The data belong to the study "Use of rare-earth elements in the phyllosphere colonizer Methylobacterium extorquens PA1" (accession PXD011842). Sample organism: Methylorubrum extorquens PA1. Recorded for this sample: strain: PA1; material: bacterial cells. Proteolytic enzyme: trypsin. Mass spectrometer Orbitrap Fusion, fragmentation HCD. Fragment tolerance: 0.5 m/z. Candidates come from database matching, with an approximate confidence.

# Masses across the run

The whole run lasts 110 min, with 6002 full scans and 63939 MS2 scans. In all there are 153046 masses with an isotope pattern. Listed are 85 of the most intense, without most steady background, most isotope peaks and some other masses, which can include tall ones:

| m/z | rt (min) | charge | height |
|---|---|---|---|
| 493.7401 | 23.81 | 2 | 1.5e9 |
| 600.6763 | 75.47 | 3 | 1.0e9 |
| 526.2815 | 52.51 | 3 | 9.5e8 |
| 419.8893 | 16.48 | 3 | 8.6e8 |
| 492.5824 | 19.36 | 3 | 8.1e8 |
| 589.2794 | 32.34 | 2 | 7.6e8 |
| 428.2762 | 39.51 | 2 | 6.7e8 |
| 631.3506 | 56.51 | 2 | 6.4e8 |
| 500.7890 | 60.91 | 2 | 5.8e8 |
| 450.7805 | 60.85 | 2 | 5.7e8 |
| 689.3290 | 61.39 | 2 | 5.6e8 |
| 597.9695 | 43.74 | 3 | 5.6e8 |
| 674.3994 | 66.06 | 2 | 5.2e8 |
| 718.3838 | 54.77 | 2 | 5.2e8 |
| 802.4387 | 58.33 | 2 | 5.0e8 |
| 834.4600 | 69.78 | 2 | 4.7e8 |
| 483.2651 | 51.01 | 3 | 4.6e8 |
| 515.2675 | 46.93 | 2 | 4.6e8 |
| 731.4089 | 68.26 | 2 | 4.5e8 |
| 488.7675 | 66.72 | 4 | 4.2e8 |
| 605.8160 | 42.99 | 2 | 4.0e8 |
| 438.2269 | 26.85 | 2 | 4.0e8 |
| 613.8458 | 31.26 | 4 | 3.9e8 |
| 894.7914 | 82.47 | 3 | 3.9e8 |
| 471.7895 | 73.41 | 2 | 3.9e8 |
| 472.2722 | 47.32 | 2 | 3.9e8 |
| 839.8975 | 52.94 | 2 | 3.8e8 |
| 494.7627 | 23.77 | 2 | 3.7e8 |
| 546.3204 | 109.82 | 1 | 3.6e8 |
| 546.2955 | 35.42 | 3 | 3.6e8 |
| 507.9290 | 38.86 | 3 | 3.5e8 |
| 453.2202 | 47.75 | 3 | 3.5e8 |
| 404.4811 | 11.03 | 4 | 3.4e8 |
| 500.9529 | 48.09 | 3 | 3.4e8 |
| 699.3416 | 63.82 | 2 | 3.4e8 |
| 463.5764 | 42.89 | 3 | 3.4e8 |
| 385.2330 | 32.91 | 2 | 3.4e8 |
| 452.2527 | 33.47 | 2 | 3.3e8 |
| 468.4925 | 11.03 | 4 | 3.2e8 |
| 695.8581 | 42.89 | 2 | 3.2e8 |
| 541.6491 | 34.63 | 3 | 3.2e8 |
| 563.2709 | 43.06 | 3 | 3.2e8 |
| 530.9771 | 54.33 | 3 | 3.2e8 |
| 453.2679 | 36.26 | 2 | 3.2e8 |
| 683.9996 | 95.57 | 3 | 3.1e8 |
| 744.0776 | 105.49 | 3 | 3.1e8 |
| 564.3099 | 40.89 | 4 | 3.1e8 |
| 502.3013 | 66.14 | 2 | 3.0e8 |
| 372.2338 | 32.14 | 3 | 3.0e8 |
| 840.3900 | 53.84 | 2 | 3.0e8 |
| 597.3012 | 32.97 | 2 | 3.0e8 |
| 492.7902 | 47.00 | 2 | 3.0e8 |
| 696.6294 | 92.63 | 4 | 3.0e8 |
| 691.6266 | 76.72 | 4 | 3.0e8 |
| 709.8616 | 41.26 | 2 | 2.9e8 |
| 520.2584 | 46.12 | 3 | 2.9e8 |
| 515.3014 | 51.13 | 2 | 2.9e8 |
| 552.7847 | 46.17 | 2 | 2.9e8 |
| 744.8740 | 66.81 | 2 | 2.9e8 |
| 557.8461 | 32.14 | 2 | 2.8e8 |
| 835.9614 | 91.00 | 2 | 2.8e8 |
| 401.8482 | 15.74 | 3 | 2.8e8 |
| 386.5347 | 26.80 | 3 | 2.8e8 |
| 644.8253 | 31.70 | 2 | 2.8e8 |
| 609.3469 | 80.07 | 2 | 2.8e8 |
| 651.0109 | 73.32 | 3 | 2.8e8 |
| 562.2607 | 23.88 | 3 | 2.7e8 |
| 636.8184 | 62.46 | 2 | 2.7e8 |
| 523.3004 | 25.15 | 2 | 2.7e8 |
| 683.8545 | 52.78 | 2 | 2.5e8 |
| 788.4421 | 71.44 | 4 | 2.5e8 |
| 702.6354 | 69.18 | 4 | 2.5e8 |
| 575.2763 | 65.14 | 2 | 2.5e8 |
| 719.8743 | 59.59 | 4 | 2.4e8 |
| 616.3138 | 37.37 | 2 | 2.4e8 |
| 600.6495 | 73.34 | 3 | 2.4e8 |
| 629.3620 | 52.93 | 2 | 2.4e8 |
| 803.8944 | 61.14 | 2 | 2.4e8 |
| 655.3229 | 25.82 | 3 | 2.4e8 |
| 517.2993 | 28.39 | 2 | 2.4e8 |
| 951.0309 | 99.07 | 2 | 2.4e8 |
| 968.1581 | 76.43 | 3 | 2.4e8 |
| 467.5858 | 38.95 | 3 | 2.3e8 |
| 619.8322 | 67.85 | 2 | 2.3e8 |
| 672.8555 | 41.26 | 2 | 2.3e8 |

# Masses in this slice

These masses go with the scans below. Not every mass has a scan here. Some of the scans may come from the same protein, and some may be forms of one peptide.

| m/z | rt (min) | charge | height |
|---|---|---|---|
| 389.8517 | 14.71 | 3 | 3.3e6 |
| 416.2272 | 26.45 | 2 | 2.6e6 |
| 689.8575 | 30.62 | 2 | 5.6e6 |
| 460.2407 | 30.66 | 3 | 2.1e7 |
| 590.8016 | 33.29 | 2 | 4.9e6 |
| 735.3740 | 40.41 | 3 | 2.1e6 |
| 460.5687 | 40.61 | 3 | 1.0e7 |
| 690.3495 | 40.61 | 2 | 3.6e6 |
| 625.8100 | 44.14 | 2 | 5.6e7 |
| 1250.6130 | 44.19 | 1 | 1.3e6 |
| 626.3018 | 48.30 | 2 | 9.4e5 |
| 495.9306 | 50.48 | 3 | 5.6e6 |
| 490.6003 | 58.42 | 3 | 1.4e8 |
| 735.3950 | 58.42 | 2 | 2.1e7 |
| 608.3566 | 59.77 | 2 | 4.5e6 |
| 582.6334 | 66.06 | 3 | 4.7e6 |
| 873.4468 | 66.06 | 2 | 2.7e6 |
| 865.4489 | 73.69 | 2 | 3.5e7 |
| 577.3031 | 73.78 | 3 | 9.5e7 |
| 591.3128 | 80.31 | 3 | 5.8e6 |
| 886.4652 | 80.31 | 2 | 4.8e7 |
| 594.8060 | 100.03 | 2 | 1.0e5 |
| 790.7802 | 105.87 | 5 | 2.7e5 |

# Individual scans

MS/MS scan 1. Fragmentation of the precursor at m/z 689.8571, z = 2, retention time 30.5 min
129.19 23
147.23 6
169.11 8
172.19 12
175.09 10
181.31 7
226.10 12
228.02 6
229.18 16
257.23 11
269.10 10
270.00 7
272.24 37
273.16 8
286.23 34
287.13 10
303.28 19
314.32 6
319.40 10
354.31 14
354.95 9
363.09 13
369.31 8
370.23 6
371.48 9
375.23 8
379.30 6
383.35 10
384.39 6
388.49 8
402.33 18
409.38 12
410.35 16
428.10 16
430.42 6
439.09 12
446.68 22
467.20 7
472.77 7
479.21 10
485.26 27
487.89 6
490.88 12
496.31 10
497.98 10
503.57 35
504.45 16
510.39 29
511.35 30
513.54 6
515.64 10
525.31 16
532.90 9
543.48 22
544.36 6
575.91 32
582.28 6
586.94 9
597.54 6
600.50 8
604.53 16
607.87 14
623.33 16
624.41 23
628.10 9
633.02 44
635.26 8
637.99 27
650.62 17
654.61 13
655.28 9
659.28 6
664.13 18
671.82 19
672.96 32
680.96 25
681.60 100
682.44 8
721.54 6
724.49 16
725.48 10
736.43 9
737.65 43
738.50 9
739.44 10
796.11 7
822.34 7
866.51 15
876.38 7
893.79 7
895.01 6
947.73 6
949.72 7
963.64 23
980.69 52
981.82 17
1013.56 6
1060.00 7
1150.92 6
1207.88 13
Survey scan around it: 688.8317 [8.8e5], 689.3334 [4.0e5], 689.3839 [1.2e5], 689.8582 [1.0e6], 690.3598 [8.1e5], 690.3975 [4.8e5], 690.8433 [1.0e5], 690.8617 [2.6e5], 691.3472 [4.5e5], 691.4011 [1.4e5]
Assigned peaks:
147.23 y1 +K
303.28 y2 +R
402.33 y3 +V
503.57 y4 +T
650.62 y5 +F
737.65 y6 +S
369.31 y6++
866.51 y7 +E
980.69 y8 +N
490.88 y8++
1150.92 y10 +GL
575.91 y10++
1207.88 y11 +G
604.53 y11++
633.02 y12++ +G
172.19 b2 +NG
229.18 b3 +G
286.23 b4 +G
513.54 b6 +LN
876.38 b9 +ESF
129.19 y1-H2O
963.64 y8-NH3
269.10 b4-NH3
496.31 b6-NH3
624.41 b7-H2O
371.48 a5
680.96 precursor-H2O++
504.45 y4 13C
738.50 y6 13C
981.82 y8 13C
Peptide matches:
1) NGGGLNESFTVRK | 0.99
From: Large ribosomal subunit protein bL19 (rplS, A9W963, Methylorubrum extorquens)

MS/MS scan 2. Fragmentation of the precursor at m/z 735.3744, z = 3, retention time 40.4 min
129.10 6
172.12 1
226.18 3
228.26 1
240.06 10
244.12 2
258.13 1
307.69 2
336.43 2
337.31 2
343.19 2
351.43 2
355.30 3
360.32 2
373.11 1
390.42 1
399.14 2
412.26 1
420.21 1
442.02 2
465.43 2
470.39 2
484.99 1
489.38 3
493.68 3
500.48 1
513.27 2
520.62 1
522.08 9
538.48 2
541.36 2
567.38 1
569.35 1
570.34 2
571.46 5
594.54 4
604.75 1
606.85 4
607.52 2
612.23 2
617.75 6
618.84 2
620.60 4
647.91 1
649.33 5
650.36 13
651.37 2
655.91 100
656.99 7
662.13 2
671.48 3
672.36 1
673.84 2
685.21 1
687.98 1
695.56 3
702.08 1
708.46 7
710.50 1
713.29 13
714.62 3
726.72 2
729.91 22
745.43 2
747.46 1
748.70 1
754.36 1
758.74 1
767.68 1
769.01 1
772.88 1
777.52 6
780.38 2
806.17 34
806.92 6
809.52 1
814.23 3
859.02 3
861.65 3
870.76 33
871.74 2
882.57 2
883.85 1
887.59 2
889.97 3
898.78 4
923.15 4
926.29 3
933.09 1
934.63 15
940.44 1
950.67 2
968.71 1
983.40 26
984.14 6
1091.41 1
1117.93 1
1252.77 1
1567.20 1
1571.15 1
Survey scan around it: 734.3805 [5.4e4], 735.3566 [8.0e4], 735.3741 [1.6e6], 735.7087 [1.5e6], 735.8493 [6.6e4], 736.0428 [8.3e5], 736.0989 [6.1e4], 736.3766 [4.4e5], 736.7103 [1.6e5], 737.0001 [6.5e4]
Assigned peaks: -
Peptide matches: no reliable match

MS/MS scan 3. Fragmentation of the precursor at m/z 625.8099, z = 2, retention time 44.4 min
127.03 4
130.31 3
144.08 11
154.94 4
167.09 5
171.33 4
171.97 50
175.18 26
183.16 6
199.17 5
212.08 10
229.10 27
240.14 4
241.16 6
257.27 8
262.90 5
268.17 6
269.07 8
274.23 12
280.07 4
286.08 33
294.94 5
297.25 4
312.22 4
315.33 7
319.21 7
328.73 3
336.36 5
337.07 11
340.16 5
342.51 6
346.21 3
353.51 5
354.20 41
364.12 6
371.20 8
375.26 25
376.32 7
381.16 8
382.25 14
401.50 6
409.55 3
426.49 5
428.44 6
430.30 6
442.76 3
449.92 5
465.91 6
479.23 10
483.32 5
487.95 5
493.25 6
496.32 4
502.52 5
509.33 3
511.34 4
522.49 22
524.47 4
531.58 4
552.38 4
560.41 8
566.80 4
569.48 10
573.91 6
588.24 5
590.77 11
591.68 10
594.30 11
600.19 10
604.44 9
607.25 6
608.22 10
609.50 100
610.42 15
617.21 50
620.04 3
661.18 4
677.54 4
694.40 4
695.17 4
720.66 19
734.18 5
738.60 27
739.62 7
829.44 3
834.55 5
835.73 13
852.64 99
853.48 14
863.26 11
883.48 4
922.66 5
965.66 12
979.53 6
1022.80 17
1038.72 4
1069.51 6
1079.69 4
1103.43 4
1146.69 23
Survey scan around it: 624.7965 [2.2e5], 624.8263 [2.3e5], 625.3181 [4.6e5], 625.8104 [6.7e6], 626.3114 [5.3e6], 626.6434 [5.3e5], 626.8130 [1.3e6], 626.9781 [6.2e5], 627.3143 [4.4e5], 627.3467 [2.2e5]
Compared with scan 1, the neutral mass is about 128.09 Da lighter. The peaks in common include scan 1's b2, b3 and b4. Moved by the same mass: that scan's y2 to 175.18 (y1 here), y3 to 274.23 (y2 here), y4 to 375.26 (y3 here), y5 to 522.49 (y4 here), y6 to 609.50 (y5 here).
Assigned peaks:
175.18 y1 +R
274.23 y2 +V
375.26 y3 +T
522.49 y4 +F
609.50 y5 +S
738.60 y6 +E
852.64 y7 +N
965.66 y8 +L
1022.80 y9 +G
1079.69 y10 +G
171.97 b2 +NG
229.10 b3 +G
286.08 b4 +G
257.27 y2-NH3
834.55 y7-H2O
212.08 b3-NH3
268.17 b4-H2O
269.07 b4-NH3
382.25 b5-NH3
496.32 b6-NH3
144.08 a2
371.20 a5
617.21 precursor-H2O++
376.32 y3 13C
610.42 y5 13C
739.62 y6 13C
853.48 y7 13C
Peptide matches:
1) NGGGLNESFTVR | 0.99
From: Large ribosomal subunit protein bL19 (rplS, A9W963, Methylorubrum extorquens)

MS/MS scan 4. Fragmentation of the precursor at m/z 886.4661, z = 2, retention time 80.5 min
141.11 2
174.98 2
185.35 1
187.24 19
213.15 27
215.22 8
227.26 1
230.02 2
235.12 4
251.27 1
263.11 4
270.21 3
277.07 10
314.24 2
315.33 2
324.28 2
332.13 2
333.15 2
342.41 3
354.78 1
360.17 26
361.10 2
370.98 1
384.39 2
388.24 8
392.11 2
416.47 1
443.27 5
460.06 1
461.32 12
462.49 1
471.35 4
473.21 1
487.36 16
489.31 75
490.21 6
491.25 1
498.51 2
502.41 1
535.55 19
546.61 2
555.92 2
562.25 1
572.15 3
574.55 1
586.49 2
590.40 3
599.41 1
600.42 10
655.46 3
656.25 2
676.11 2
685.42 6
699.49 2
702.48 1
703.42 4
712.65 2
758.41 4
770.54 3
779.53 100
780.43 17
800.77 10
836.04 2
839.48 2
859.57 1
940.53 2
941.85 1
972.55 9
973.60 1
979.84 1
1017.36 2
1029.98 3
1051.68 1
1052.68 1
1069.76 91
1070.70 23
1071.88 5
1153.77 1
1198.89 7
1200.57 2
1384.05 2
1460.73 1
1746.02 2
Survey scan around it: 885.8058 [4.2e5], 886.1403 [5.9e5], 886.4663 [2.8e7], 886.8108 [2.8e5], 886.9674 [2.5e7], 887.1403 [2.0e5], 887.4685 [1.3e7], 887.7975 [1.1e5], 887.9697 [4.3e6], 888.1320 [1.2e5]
Assigned peaks:
388.24 y3 +NVR
487.36 y4 +V
600.42 y5 +I
800.77 y7 +TV
1069.76 y10 +PGD
535.55 y10++
1198.89 y11 +E
779.53 y14++ +PDF
836.04 y15++ +I
215.22 b2 +TI
703.42 b6
770.54 y14-H2O++
685.42 b6-H2O
187.24 a2
972.55 b9 or y9
1070.70 y10 13C
Peptide matches:
1) TIPDFEPGDTVIVNVR | 0.99
From: Large ribosomal subunit protein bL19 (rplS, A9W963, Methylorubrum extorquens)

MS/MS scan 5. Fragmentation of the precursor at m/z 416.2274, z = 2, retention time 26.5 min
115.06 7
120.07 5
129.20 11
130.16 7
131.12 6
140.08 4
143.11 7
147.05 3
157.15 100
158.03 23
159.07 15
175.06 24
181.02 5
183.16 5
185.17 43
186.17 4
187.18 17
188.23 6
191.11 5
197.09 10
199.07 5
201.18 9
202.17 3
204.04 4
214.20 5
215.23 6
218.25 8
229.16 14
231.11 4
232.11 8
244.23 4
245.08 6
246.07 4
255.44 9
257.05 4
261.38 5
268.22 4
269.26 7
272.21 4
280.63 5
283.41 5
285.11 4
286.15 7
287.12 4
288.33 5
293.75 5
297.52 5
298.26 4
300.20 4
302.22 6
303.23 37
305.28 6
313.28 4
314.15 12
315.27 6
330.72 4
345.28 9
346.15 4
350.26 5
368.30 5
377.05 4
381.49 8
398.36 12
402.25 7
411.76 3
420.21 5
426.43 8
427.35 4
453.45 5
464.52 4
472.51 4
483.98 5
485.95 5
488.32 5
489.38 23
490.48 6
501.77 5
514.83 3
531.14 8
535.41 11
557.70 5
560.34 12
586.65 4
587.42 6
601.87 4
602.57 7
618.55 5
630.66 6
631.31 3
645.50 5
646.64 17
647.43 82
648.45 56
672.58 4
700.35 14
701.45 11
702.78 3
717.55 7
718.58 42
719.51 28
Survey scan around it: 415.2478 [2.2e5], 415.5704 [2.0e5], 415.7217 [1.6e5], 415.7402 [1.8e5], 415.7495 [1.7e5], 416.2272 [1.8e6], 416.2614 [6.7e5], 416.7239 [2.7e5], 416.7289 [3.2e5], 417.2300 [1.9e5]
Assigned peaks:
175.06 y1 +R
303.23 y2 +Q
489.38 y3 +W
560.34 y4 +A
647.43 y5 +S
718.58 y6 +A
185.17 b2 +IA
272.21 b3 +S
700.35 y6-H2O
244.23 a3
157.15 a2 or y1-H2O
490.48 y3 13C
Peptide matches:
1) IASAWQR | 0.99
From: Uncharacterized protein (BK022_20795, A0A1S1P2C1, Methylorubrum extorquens)

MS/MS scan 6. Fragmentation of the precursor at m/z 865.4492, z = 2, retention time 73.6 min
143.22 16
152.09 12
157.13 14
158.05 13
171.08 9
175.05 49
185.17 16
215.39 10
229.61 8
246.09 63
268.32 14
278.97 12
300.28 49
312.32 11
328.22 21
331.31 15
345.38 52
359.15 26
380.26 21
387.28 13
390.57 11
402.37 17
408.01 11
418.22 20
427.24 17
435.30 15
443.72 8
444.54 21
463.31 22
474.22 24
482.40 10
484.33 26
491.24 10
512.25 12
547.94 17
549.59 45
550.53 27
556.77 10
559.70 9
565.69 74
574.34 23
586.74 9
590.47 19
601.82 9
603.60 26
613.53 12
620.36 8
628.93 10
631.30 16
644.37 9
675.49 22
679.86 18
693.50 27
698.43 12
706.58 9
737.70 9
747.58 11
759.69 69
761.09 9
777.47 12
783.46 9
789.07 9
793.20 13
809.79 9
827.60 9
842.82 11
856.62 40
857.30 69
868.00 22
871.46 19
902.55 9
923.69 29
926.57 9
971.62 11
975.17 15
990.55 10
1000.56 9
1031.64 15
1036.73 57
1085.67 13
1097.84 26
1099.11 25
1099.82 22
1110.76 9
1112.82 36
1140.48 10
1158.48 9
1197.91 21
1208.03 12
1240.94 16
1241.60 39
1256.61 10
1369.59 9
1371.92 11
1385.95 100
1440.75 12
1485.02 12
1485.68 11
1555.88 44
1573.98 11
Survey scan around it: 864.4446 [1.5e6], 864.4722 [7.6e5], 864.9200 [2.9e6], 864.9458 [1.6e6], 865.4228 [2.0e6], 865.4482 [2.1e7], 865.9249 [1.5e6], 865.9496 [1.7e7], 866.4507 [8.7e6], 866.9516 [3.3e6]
Assigned peaks:
175.05 y1 +R
345.38 y3 +VA
474.22 y4 +E
759.69 y6 +RE
565.69 y9++ +QLE
1371.92 y11 +IE
359.15 b3 +MNI
971.62 b8
1256.61 b10 +RE
1385.95 b11 +E
1555.88 b13 +VA
157.13 y1-H2O
328.22 y3-NH3
871.46 y7-NH3
331.31 a3
246.09 b2 or y2
1485.02 y12 or b12
856.62 precursor-H2O++
857.30 precursor-NH3++
Peptide matches:
1) MNIIEQLEREEVAR | 0.99
From: Large ribosomal subunit protein bL19 (rplS, A9W963, Methylorubrum extorquens)

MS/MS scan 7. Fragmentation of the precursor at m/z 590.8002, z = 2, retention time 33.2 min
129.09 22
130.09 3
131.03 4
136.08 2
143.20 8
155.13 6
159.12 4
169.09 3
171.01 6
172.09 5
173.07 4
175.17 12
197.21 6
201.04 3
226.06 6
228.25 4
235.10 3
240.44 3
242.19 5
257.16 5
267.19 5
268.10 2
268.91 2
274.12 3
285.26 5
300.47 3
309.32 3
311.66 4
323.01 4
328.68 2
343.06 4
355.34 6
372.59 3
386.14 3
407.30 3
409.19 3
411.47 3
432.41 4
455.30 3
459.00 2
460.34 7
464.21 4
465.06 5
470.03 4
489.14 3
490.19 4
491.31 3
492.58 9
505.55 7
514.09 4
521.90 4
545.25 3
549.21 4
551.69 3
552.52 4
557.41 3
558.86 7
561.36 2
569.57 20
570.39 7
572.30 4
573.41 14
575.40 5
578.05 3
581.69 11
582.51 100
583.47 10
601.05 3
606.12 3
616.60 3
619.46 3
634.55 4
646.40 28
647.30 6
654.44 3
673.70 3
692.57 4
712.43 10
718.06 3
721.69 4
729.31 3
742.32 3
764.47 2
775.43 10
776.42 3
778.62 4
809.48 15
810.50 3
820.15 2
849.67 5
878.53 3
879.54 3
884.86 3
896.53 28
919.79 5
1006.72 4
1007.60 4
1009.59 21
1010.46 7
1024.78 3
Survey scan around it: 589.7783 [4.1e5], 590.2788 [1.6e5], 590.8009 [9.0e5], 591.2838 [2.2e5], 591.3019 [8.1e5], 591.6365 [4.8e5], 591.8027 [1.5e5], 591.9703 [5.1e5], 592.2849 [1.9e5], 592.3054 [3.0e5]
Assigned peaks:
175.17 y1 +R
460.34 y4 +GVE
646.40 y6 +GE
809.48 y7 +Y
896.53 y8 +S
1009.59 y9 +I
285.26 b2 +[Carbamyl]-KI
572.30 y5-NH3
878.53 y8-H2O
267.19 b2-H2O
355.34 b3-NH3
575.40 b5-NH3
581.69 precursor-H2O++
136.08 Y immonium
647.30 y6 13C
810.50 y7 13C
1010.46 y9 13C
Peptide matches:
1) [Carbamyl]-KISYGEGVER | 0.90
From: Large ribosomal subunit protein bL19 (rplS, A9W963, Methylorubrum extorquens)

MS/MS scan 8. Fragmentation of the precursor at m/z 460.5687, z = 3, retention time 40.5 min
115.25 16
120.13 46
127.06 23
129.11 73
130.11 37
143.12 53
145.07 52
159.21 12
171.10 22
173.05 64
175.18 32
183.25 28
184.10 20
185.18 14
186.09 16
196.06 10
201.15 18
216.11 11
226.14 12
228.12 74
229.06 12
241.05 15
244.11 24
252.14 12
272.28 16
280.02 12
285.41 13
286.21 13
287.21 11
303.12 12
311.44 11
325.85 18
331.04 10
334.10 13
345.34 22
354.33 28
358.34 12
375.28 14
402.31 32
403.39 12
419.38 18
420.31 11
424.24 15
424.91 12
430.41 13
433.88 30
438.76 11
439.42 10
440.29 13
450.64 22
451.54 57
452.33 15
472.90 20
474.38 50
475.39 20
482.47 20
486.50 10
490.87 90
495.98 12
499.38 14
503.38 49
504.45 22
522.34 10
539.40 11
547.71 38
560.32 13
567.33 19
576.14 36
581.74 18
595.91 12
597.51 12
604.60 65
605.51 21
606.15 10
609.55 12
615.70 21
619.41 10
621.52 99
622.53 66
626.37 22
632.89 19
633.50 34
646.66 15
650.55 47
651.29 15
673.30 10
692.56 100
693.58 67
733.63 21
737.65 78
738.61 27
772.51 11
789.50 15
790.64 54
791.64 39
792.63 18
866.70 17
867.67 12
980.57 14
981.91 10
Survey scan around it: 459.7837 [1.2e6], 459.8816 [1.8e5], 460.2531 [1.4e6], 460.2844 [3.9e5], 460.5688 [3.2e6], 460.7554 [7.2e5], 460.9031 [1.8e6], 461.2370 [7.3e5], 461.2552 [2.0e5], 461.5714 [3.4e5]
Against scan 1, this peptide measures about 0.98 Da heavier. Recurring here: scan 1's y4, y5, y6, y8, y8++, y10++, y11++ and y12++.
Assigned peaks:
303.12 y2 +RK
402.31 y3 +V
503.38 y4 +T
650.55 y5 +F
737.65 y6 +S
433.88 y7++ +E
980.57 y8 +N
490.87 y8++
547.71 y9++ +L
576.14 y10++ +G
604.60 y11++ +G
632.89 y12++ +G
173.05 b2 +N[Deamidated]G
439.42 b9++
539.40 b11++ +TV
129.11 y1-H2O
145.07 a2
120.13 F immonium
504.45 y4 13C
738.61 y6 13C
Peptide matches:
1) N[Deamidated]GGGLNESFTVRK | 0.98
From: Large ribosomal subunit protein bL19 (rplS, A9W963, Methylorubrum extorquens)

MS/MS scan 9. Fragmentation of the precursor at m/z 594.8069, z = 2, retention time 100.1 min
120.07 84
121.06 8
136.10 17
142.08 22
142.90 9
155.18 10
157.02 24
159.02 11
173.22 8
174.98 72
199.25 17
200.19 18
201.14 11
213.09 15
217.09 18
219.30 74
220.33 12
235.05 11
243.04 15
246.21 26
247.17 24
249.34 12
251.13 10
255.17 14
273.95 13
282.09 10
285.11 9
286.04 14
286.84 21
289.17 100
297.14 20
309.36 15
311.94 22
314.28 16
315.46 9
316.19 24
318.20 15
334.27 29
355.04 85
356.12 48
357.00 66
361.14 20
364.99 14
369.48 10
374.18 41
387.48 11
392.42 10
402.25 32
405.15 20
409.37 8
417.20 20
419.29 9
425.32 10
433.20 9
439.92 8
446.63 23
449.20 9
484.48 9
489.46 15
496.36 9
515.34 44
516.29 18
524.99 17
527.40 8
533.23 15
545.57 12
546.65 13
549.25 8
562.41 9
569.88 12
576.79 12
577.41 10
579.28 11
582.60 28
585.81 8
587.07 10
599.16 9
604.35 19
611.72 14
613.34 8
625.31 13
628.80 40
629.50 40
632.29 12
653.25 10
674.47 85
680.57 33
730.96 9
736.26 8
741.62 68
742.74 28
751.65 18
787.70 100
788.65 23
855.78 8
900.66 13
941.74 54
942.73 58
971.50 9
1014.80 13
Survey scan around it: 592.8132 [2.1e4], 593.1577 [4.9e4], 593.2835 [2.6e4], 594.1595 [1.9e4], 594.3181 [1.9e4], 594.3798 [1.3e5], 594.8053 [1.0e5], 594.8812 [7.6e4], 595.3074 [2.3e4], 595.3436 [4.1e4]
Assigned peaks:
417.20 y3 +LER
674.47 y5 +EQ
787.70 y6 +I
900.66 y7 +I
289.17 b2 +[Carbamyl]-MN
402.25 b3 +I
515.34 b4 +I
374.18 a3
174.98 b1 or y1
1014.80 y8 or b8
585.81 precursor-H2O++
516.29 b4 13C
788.65 y6 13C
Peptide matches:
1) [Carbamyl]-MNIIEQLER | 0.90
From: Large ribosomal subunit protein bL19 (rplS, A9W963, Methylorubrum extorquens)

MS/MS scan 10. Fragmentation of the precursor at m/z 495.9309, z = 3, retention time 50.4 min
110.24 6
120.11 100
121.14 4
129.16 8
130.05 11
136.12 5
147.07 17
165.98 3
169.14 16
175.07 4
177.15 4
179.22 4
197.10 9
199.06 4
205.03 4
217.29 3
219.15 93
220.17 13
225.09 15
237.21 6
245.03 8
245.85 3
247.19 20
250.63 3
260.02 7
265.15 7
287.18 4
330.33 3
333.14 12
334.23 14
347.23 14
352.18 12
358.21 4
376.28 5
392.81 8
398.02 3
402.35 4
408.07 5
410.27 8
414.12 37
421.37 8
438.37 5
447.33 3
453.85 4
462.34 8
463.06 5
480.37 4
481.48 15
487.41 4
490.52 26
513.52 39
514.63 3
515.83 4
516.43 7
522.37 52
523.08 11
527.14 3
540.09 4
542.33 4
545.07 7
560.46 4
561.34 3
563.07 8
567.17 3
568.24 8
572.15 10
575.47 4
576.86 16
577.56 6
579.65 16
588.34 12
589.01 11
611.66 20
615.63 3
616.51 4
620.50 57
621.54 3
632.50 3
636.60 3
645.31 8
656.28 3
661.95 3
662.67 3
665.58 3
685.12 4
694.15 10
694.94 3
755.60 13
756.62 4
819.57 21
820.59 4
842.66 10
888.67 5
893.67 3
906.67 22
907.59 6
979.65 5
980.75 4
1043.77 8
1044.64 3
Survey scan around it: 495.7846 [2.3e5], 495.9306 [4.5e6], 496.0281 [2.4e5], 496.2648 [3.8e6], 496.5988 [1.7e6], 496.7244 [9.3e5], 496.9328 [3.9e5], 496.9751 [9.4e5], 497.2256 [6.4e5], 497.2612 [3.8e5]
Assigned peaks:
147.07 y1 +K
347.23 y3 +SI
462.34 y4 +D
575.47 y5 +I
819.57 y7 +PM[Oxidation]
410.27 y7++
906.67 y8 +S
453.85 y8++
522.37 y9++ +H
572.15 y10++ +V
620.50 y11++ +P
414.12 y11+++
694.15 y12++ +F
247.19 b2 +VF
334.23 b6++
129.16 y1-H2O
130.05 y1-NH3
563.07 y10-H2O++
219.15 a2
110.24 H immonium
120.11 F immonium
820.59 y7 13C
907.59 y8 13C
Peptide matches:
1) VFPVHSPM[Oxidation]IDSIK | 0.99
From: Large ribosomal subunit protein bL19 (rplS, A9W963, Methylorubrum extorquens)

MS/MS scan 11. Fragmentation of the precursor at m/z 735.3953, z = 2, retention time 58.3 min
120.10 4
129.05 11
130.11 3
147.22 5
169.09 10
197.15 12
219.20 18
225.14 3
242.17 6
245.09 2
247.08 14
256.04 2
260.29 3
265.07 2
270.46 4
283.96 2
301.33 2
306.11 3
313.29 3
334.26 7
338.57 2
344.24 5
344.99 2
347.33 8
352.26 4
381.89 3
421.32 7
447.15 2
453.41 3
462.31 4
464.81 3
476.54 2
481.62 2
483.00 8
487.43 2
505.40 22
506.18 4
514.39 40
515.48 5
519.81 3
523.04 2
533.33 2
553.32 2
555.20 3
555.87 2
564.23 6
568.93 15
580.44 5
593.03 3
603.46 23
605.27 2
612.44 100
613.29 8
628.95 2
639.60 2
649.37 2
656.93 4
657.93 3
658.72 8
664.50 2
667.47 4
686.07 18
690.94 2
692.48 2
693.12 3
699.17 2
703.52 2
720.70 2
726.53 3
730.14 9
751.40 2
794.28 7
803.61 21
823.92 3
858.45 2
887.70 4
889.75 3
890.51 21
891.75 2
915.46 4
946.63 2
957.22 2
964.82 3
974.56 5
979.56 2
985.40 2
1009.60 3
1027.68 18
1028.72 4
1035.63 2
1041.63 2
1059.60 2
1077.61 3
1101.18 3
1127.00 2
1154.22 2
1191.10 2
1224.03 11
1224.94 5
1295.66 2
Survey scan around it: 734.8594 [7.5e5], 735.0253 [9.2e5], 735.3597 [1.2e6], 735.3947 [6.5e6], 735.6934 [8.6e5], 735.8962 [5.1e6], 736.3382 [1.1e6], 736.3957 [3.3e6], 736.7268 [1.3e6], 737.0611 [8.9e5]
Relative to scan 10, the neutral mass is about 15.99 Da lighter. Recurring here: scan 10's b2, y1, y3 and y4. Shifted by that mass, divided by the ion's charge: scan 10's y7 to 803.61, y8 to 890.51, y9++ to 514.39, y11++ to 612.44, y12++ to 686.07.
Assigned peaks:
147.22 y1 +K
260.29 y2 +I
347.33 y3 +S
462.31 y4 +D
803.61 y7 +PMI
890.51 y8 +S
1027.68 y9 +H
514.39 y9++
1224.03 y11 +PV
612.44 y11++
686.07 y12++ +F
247.08 b2 +VF
344.24 b3 +P
580.44 b5 +VH
667.47 b6 +S
129.05 y1-H2O
1009.60 y9-H2O
603.46 y11-H2O++
219.20 a2
120.10 F immonium
1028.72 y9 13C
1224.94 y11 13C
Peptide matches:
1) VFPVHSPMIDSIK | 0.99
From: Large ribosomal subunit protein bL19 (rplS, A9W963, Methylorubrum extorquens)

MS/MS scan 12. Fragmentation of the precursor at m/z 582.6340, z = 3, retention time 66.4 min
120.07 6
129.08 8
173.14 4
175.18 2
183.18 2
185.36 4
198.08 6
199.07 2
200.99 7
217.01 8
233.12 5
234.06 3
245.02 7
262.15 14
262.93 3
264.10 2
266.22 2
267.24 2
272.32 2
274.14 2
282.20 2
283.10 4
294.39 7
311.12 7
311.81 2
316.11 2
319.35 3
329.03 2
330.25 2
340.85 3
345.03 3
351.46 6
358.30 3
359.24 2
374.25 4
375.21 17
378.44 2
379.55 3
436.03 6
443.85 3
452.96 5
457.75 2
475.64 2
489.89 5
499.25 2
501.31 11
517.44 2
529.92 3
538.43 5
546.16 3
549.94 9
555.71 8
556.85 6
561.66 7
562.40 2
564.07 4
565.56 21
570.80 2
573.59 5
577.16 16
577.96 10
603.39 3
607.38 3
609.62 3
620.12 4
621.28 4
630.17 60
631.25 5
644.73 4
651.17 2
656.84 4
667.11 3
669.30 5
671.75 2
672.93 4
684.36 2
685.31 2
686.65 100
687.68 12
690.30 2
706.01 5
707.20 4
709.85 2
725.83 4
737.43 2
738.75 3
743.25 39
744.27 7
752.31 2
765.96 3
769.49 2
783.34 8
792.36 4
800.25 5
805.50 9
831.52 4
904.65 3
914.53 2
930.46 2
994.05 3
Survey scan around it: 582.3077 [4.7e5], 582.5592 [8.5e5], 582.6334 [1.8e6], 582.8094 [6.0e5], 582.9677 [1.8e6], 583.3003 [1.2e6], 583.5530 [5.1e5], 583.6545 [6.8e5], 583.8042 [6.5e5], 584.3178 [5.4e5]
Relative to scan 6, this peptide measures about 16.00 Da heavier. Shared peaks include scan 6's y1 and y9++. Shifted by that mass: scan 6's b3 to 375.21.
Assigned peaks:
175.18 y1 +R
603.39 y5
501.31 y8++ +LER
565.56 y9++ +Q
630.17 y10++ +E
686.65 y11++ +I
743.25 y12++ +I
262.15 b2 +M[Oxidation]N
375.21 b3 +I
120.07 a1
Peptide matches:
1) M[Oxidation]NIIEQLEREEVAR | 0.99
From: Large ribosomal subunit protein bL19 (rplS, A9W963, Methylorubrum extorquens)

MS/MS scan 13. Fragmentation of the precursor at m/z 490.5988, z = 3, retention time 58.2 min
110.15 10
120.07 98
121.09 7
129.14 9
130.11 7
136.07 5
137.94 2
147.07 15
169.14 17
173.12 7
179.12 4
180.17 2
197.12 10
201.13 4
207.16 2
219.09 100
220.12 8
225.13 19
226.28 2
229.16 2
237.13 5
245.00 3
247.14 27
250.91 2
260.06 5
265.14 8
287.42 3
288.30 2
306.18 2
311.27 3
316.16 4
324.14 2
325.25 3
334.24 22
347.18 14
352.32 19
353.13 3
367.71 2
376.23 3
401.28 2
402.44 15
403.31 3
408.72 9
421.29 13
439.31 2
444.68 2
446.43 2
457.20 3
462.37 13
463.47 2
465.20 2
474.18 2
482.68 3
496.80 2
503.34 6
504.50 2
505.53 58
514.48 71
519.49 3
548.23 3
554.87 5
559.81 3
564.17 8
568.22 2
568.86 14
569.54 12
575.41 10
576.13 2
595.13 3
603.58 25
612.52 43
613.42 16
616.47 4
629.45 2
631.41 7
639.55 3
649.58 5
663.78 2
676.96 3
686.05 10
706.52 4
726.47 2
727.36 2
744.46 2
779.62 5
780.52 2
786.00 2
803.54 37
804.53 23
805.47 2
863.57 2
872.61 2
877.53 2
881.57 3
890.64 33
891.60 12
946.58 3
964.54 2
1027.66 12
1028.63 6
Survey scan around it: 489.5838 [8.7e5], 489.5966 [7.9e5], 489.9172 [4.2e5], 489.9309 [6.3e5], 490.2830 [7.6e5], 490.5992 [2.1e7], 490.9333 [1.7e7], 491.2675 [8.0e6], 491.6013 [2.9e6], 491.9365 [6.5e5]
The same neutral mass as scan 11, at another charge and at about the same time. The peaks in common include that scan's y3, y4, y7, y8, y9, y9++, y11++ and y12++.
Assigned peaks:
147.07 y1 +K
347.18 y3 +SI
462.37 y4 +D
575.41 y5 +I
706.52 y6 +M
803.54 y7 +P
402.44 y7++
890.64 y8 +S
1027.66 y9 +H
514.48 y9++
612.52 y11++ +PV
408.72 y11+++
686.05 y12++ +F
247.14 b2 +VF
334.24 b6++
129.14 y1-H2O
603.58 y11-H2O++
219.09 a2
110.15 H immonium
120.07 F immonium
463.47 y4 13C
804.53 y7 13C
891.60 y8 13C
1028.63 y9 13C
Peptide matches:
1) VFPVHSPMIDSIK | 0.99
From: Large ribosomal subunit protein bL19 (rplS, A9W963, Methylorubrum extorquens)

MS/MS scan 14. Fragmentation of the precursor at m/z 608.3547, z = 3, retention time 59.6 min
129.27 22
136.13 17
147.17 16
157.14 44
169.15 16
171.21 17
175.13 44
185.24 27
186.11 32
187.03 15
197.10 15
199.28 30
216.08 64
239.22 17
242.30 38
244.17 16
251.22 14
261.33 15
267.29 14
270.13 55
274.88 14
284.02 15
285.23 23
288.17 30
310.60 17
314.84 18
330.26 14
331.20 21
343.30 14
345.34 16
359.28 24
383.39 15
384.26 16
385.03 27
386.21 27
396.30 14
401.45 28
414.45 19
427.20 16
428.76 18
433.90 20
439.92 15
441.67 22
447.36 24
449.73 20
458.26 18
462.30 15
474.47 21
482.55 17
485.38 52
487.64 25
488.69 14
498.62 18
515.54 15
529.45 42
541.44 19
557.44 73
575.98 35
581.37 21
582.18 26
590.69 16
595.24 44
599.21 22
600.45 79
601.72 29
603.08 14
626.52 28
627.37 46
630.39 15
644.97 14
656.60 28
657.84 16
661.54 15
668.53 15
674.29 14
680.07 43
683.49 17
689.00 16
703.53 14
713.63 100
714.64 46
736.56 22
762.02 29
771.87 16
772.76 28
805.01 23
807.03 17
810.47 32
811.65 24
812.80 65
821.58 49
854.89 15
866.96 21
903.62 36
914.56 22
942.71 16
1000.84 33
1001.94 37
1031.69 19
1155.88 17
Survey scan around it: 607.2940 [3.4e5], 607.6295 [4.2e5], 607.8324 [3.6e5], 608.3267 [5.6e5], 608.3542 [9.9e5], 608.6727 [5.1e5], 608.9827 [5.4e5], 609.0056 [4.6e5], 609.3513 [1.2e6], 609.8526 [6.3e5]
Assigned peaks: -
Peptide matches: not identified

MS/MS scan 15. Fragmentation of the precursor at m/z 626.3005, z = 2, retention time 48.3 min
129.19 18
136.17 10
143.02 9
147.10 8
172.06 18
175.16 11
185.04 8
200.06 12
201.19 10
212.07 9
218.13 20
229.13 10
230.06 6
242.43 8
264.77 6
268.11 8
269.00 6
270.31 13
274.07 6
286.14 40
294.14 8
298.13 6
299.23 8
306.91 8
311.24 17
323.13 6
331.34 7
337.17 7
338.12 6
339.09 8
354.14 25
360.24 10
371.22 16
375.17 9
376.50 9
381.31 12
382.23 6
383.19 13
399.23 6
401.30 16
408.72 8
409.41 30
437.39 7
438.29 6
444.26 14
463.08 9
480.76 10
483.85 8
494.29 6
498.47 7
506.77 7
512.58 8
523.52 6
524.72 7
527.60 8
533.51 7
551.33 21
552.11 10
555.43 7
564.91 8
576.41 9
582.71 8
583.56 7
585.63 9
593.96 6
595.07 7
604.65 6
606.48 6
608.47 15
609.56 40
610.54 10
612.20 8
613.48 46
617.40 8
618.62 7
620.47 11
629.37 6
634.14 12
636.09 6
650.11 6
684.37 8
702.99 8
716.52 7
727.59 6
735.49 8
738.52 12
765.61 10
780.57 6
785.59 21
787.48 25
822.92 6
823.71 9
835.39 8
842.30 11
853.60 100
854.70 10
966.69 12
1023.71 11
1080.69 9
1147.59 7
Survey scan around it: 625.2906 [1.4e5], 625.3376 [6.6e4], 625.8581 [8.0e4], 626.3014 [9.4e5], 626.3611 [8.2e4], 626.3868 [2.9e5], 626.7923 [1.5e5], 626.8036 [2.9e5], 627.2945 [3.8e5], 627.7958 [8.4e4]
Against scan 3, the neutral mass is about 0.98 Da heavier. Recurring here: scan 3's b3, b4, y1, y5 and y6.
Assigned peaks:
175.16 y1 +R
609.56 y5
738.52 y6 +E
853.60 y7 +N[Deamidated]
966.69 y8 +L
1023.71 y9 +G
512.58 y9++
1080.69 y10 +G
229.13 b3 +NGG
286.14 b4 +G
399.23 b5 +L
381.31 b5-H2O
617.40 precursor-H2O++
610.54 y5 13C
854.70 y7 13C
Peptide matches:
1) NGGGLN[Deamidated]ESFTVR | 0.98
From: Large ribosomal subunit protein bL19 (rplS, A9W963, Methylorubrum extorquens)

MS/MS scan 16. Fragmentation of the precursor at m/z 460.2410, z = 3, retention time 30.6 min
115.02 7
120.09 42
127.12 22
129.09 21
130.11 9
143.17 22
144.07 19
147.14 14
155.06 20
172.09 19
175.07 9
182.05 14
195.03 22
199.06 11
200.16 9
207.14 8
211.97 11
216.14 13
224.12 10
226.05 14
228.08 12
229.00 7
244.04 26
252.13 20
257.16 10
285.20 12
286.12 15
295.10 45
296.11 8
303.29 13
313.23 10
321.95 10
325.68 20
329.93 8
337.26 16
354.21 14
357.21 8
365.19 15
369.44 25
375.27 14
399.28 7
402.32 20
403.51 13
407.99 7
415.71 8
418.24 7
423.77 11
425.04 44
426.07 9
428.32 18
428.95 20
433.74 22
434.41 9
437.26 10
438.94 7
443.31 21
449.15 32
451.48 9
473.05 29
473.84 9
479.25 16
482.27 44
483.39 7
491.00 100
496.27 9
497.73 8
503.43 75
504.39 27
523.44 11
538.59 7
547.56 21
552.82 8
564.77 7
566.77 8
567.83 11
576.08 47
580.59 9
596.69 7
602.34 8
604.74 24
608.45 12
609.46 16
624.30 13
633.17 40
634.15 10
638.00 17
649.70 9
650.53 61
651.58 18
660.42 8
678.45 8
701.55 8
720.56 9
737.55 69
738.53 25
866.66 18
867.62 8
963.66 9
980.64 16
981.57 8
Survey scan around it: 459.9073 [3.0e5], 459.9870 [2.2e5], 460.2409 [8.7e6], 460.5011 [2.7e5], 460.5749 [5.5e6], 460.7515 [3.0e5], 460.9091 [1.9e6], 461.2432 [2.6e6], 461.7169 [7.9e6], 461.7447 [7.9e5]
The same neutral mass as scan 1, in a different charge state and at about the same time. Shared peaks include that scan's y6, y6++, y7, y8, y8++, y10++, y11++ and y12++.
Assigned peaks:
147.14 y1 +K
303.29 y2 +R
402.32 y3 +V
503.43 y4 +T
650.53 y5 +F
737.55 y6 +S
369.44 y6++
866.66 y7 +E
433.74 y7++
980.64 y8 +N
491.00 y8++
547.56 y9++ +L
576.08 y10++ +G
604.74 y11++ +G
633.17 y12++ +G
172.09 b2 +NG
286.12 b4 +GG
399.28 b5 +L
257.16 b6++ +N
438.94 b9++ +ESF
120.09 F immonium
504.39 y4 13C
651.58 y5 13C
738.53 y6 13C
867.62 y7 13C
981.57 y8 13C
Peptide matches:
1) NGGGLNESFTVRK | 0.99
From: Large ribosomal subunit protein bL19 (rplS, A9W963, Methylorubrum extorquens)

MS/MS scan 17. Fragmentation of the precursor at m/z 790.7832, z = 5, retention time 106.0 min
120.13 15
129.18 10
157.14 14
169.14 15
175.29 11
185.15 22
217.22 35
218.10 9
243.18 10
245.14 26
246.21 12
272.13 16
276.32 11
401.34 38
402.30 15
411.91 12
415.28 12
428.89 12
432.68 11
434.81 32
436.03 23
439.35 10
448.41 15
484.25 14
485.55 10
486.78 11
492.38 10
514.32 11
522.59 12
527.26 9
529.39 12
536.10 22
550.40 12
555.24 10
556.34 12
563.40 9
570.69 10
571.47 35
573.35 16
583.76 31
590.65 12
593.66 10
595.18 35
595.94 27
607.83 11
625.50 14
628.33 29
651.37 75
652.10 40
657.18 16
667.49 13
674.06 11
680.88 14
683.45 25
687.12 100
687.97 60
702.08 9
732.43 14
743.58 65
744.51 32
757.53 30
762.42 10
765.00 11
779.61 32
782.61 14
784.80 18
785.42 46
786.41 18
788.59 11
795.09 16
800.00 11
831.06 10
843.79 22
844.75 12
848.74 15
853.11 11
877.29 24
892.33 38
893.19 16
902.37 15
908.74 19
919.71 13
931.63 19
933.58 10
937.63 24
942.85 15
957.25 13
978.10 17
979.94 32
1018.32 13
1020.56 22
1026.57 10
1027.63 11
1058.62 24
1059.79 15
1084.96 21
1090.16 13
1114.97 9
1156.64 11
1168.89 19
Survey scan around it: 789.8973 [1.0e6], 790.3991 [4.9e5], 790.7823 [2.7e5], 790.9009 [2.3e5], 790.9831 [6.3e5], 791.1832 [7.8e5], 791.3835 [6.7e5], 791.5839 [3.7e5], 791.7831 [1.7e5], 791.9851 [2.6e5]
Assigned peaks:
175.29 y1 +R
401.34 y3 +PE
529.39 y4 +K
628.33 y5 +V
757.53 y6 +E
571.47 y10++
651.37 y11++ +C[Carbamidomethyl]
687.12 y12++ +A
743.58 y13++ +L
892.33 y16++ +PSL
979.94 y27+++
217.22 b2 +ES
243.18 b4++ +MH
120.13 F immonium
402.30 y3 13C
Peptide matches:
1) ESMHDPGFLGAVLDHVMSDEPSLLAC[Carbamidomethyl]AEALEVKPER | 0.98
From: Uncharacterized protein (BK022_20795, A0A1S1P2C1, Methylorubrum extorquens)

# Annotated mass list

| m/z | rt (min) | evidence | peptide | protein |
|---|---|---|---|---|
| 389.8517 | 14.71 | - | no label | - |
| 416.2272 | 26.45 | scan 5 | IASAWQR | Uncharacterized protein (A0A1S1P2C1) |
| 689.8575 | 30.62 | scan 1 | NGGGLNESFTVRK | rplS |
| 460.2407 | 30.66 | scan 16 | NGGGLNESFTVRK | rplS |
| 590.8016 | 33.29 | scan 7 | [Carbamyl]-KISYGEGVER | rplS |
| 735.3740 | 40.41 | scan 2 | no label | - |
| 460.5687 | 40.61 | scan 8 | N[Deamidated]GGGLNESFTVRK | rplS |
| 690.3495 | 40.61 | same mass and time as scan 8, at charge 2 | N[Deamidated]GGGLNESFTVRK | rplS |
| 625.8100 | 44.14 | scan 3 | NGGGLNESFTVR | rplS |
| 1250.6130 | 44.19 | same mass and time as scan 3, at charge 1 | NGGGLNESFTVR | rplS |
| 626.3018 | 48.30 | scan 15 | NGGGLN[Deamidated]ESFTVR | rplS |
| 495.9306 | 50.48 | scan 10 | VFPVHSPM[Oxidation]IDSIK | rplS |
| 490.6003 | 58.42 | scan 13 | VFPVHSPMIDSIK | rplS |
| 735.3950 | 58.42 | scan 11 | VFPVHSPMIDSIK | rplS |
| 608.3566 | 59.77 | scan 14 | no label | - |
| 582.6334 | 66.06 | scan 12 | M[Oxidation]NIIEQLEREEVAR | rplS |
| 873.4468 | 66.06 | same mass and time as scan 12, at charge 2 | M[Oxidation]NIIEQLEREEVAR | rplS |
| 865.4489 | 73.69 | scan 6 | MNIIEQLEREEVAR | rplS |
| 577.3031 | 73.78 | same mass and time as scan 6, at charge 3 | MNIIEQLEREEVAR | rplS |
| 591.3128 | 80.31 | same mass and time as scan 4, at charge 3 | TIPDFEPGDTVIVNVR | rplS |
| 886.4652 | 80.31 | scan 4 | TIPDFEPGDTVIVNVR | rplS |
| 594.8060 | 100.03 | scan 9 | [Carbamyl]-MNIIEQLER | rplS |
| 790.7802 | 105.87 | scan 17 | ESMHDPGFLGAVLDHVMSDEPSLLAC[Carbamidomethyl]AEALEVKPER | Uncharacterized protein (A0A1S1P2C1) |

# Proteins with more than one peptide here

- Scans 1, 3, 4, 6, 7, 8, 9, 10, 11, 12, 13, 15 and 16: 7 peptides of Large ribosomal subunit protein bL19 (rplS, A9W963, Methylorubrum extorquens). These scans cover residues 1-14, 18-33 and 53-87 of its 134 residues.
- Scans 5 and 17: 2 peptides of Uncharacterized protein (BK022_20795, A0A1S1P2C1, Methylorubrum extorquens). These scans cover residues 46-88 of its 98 residues.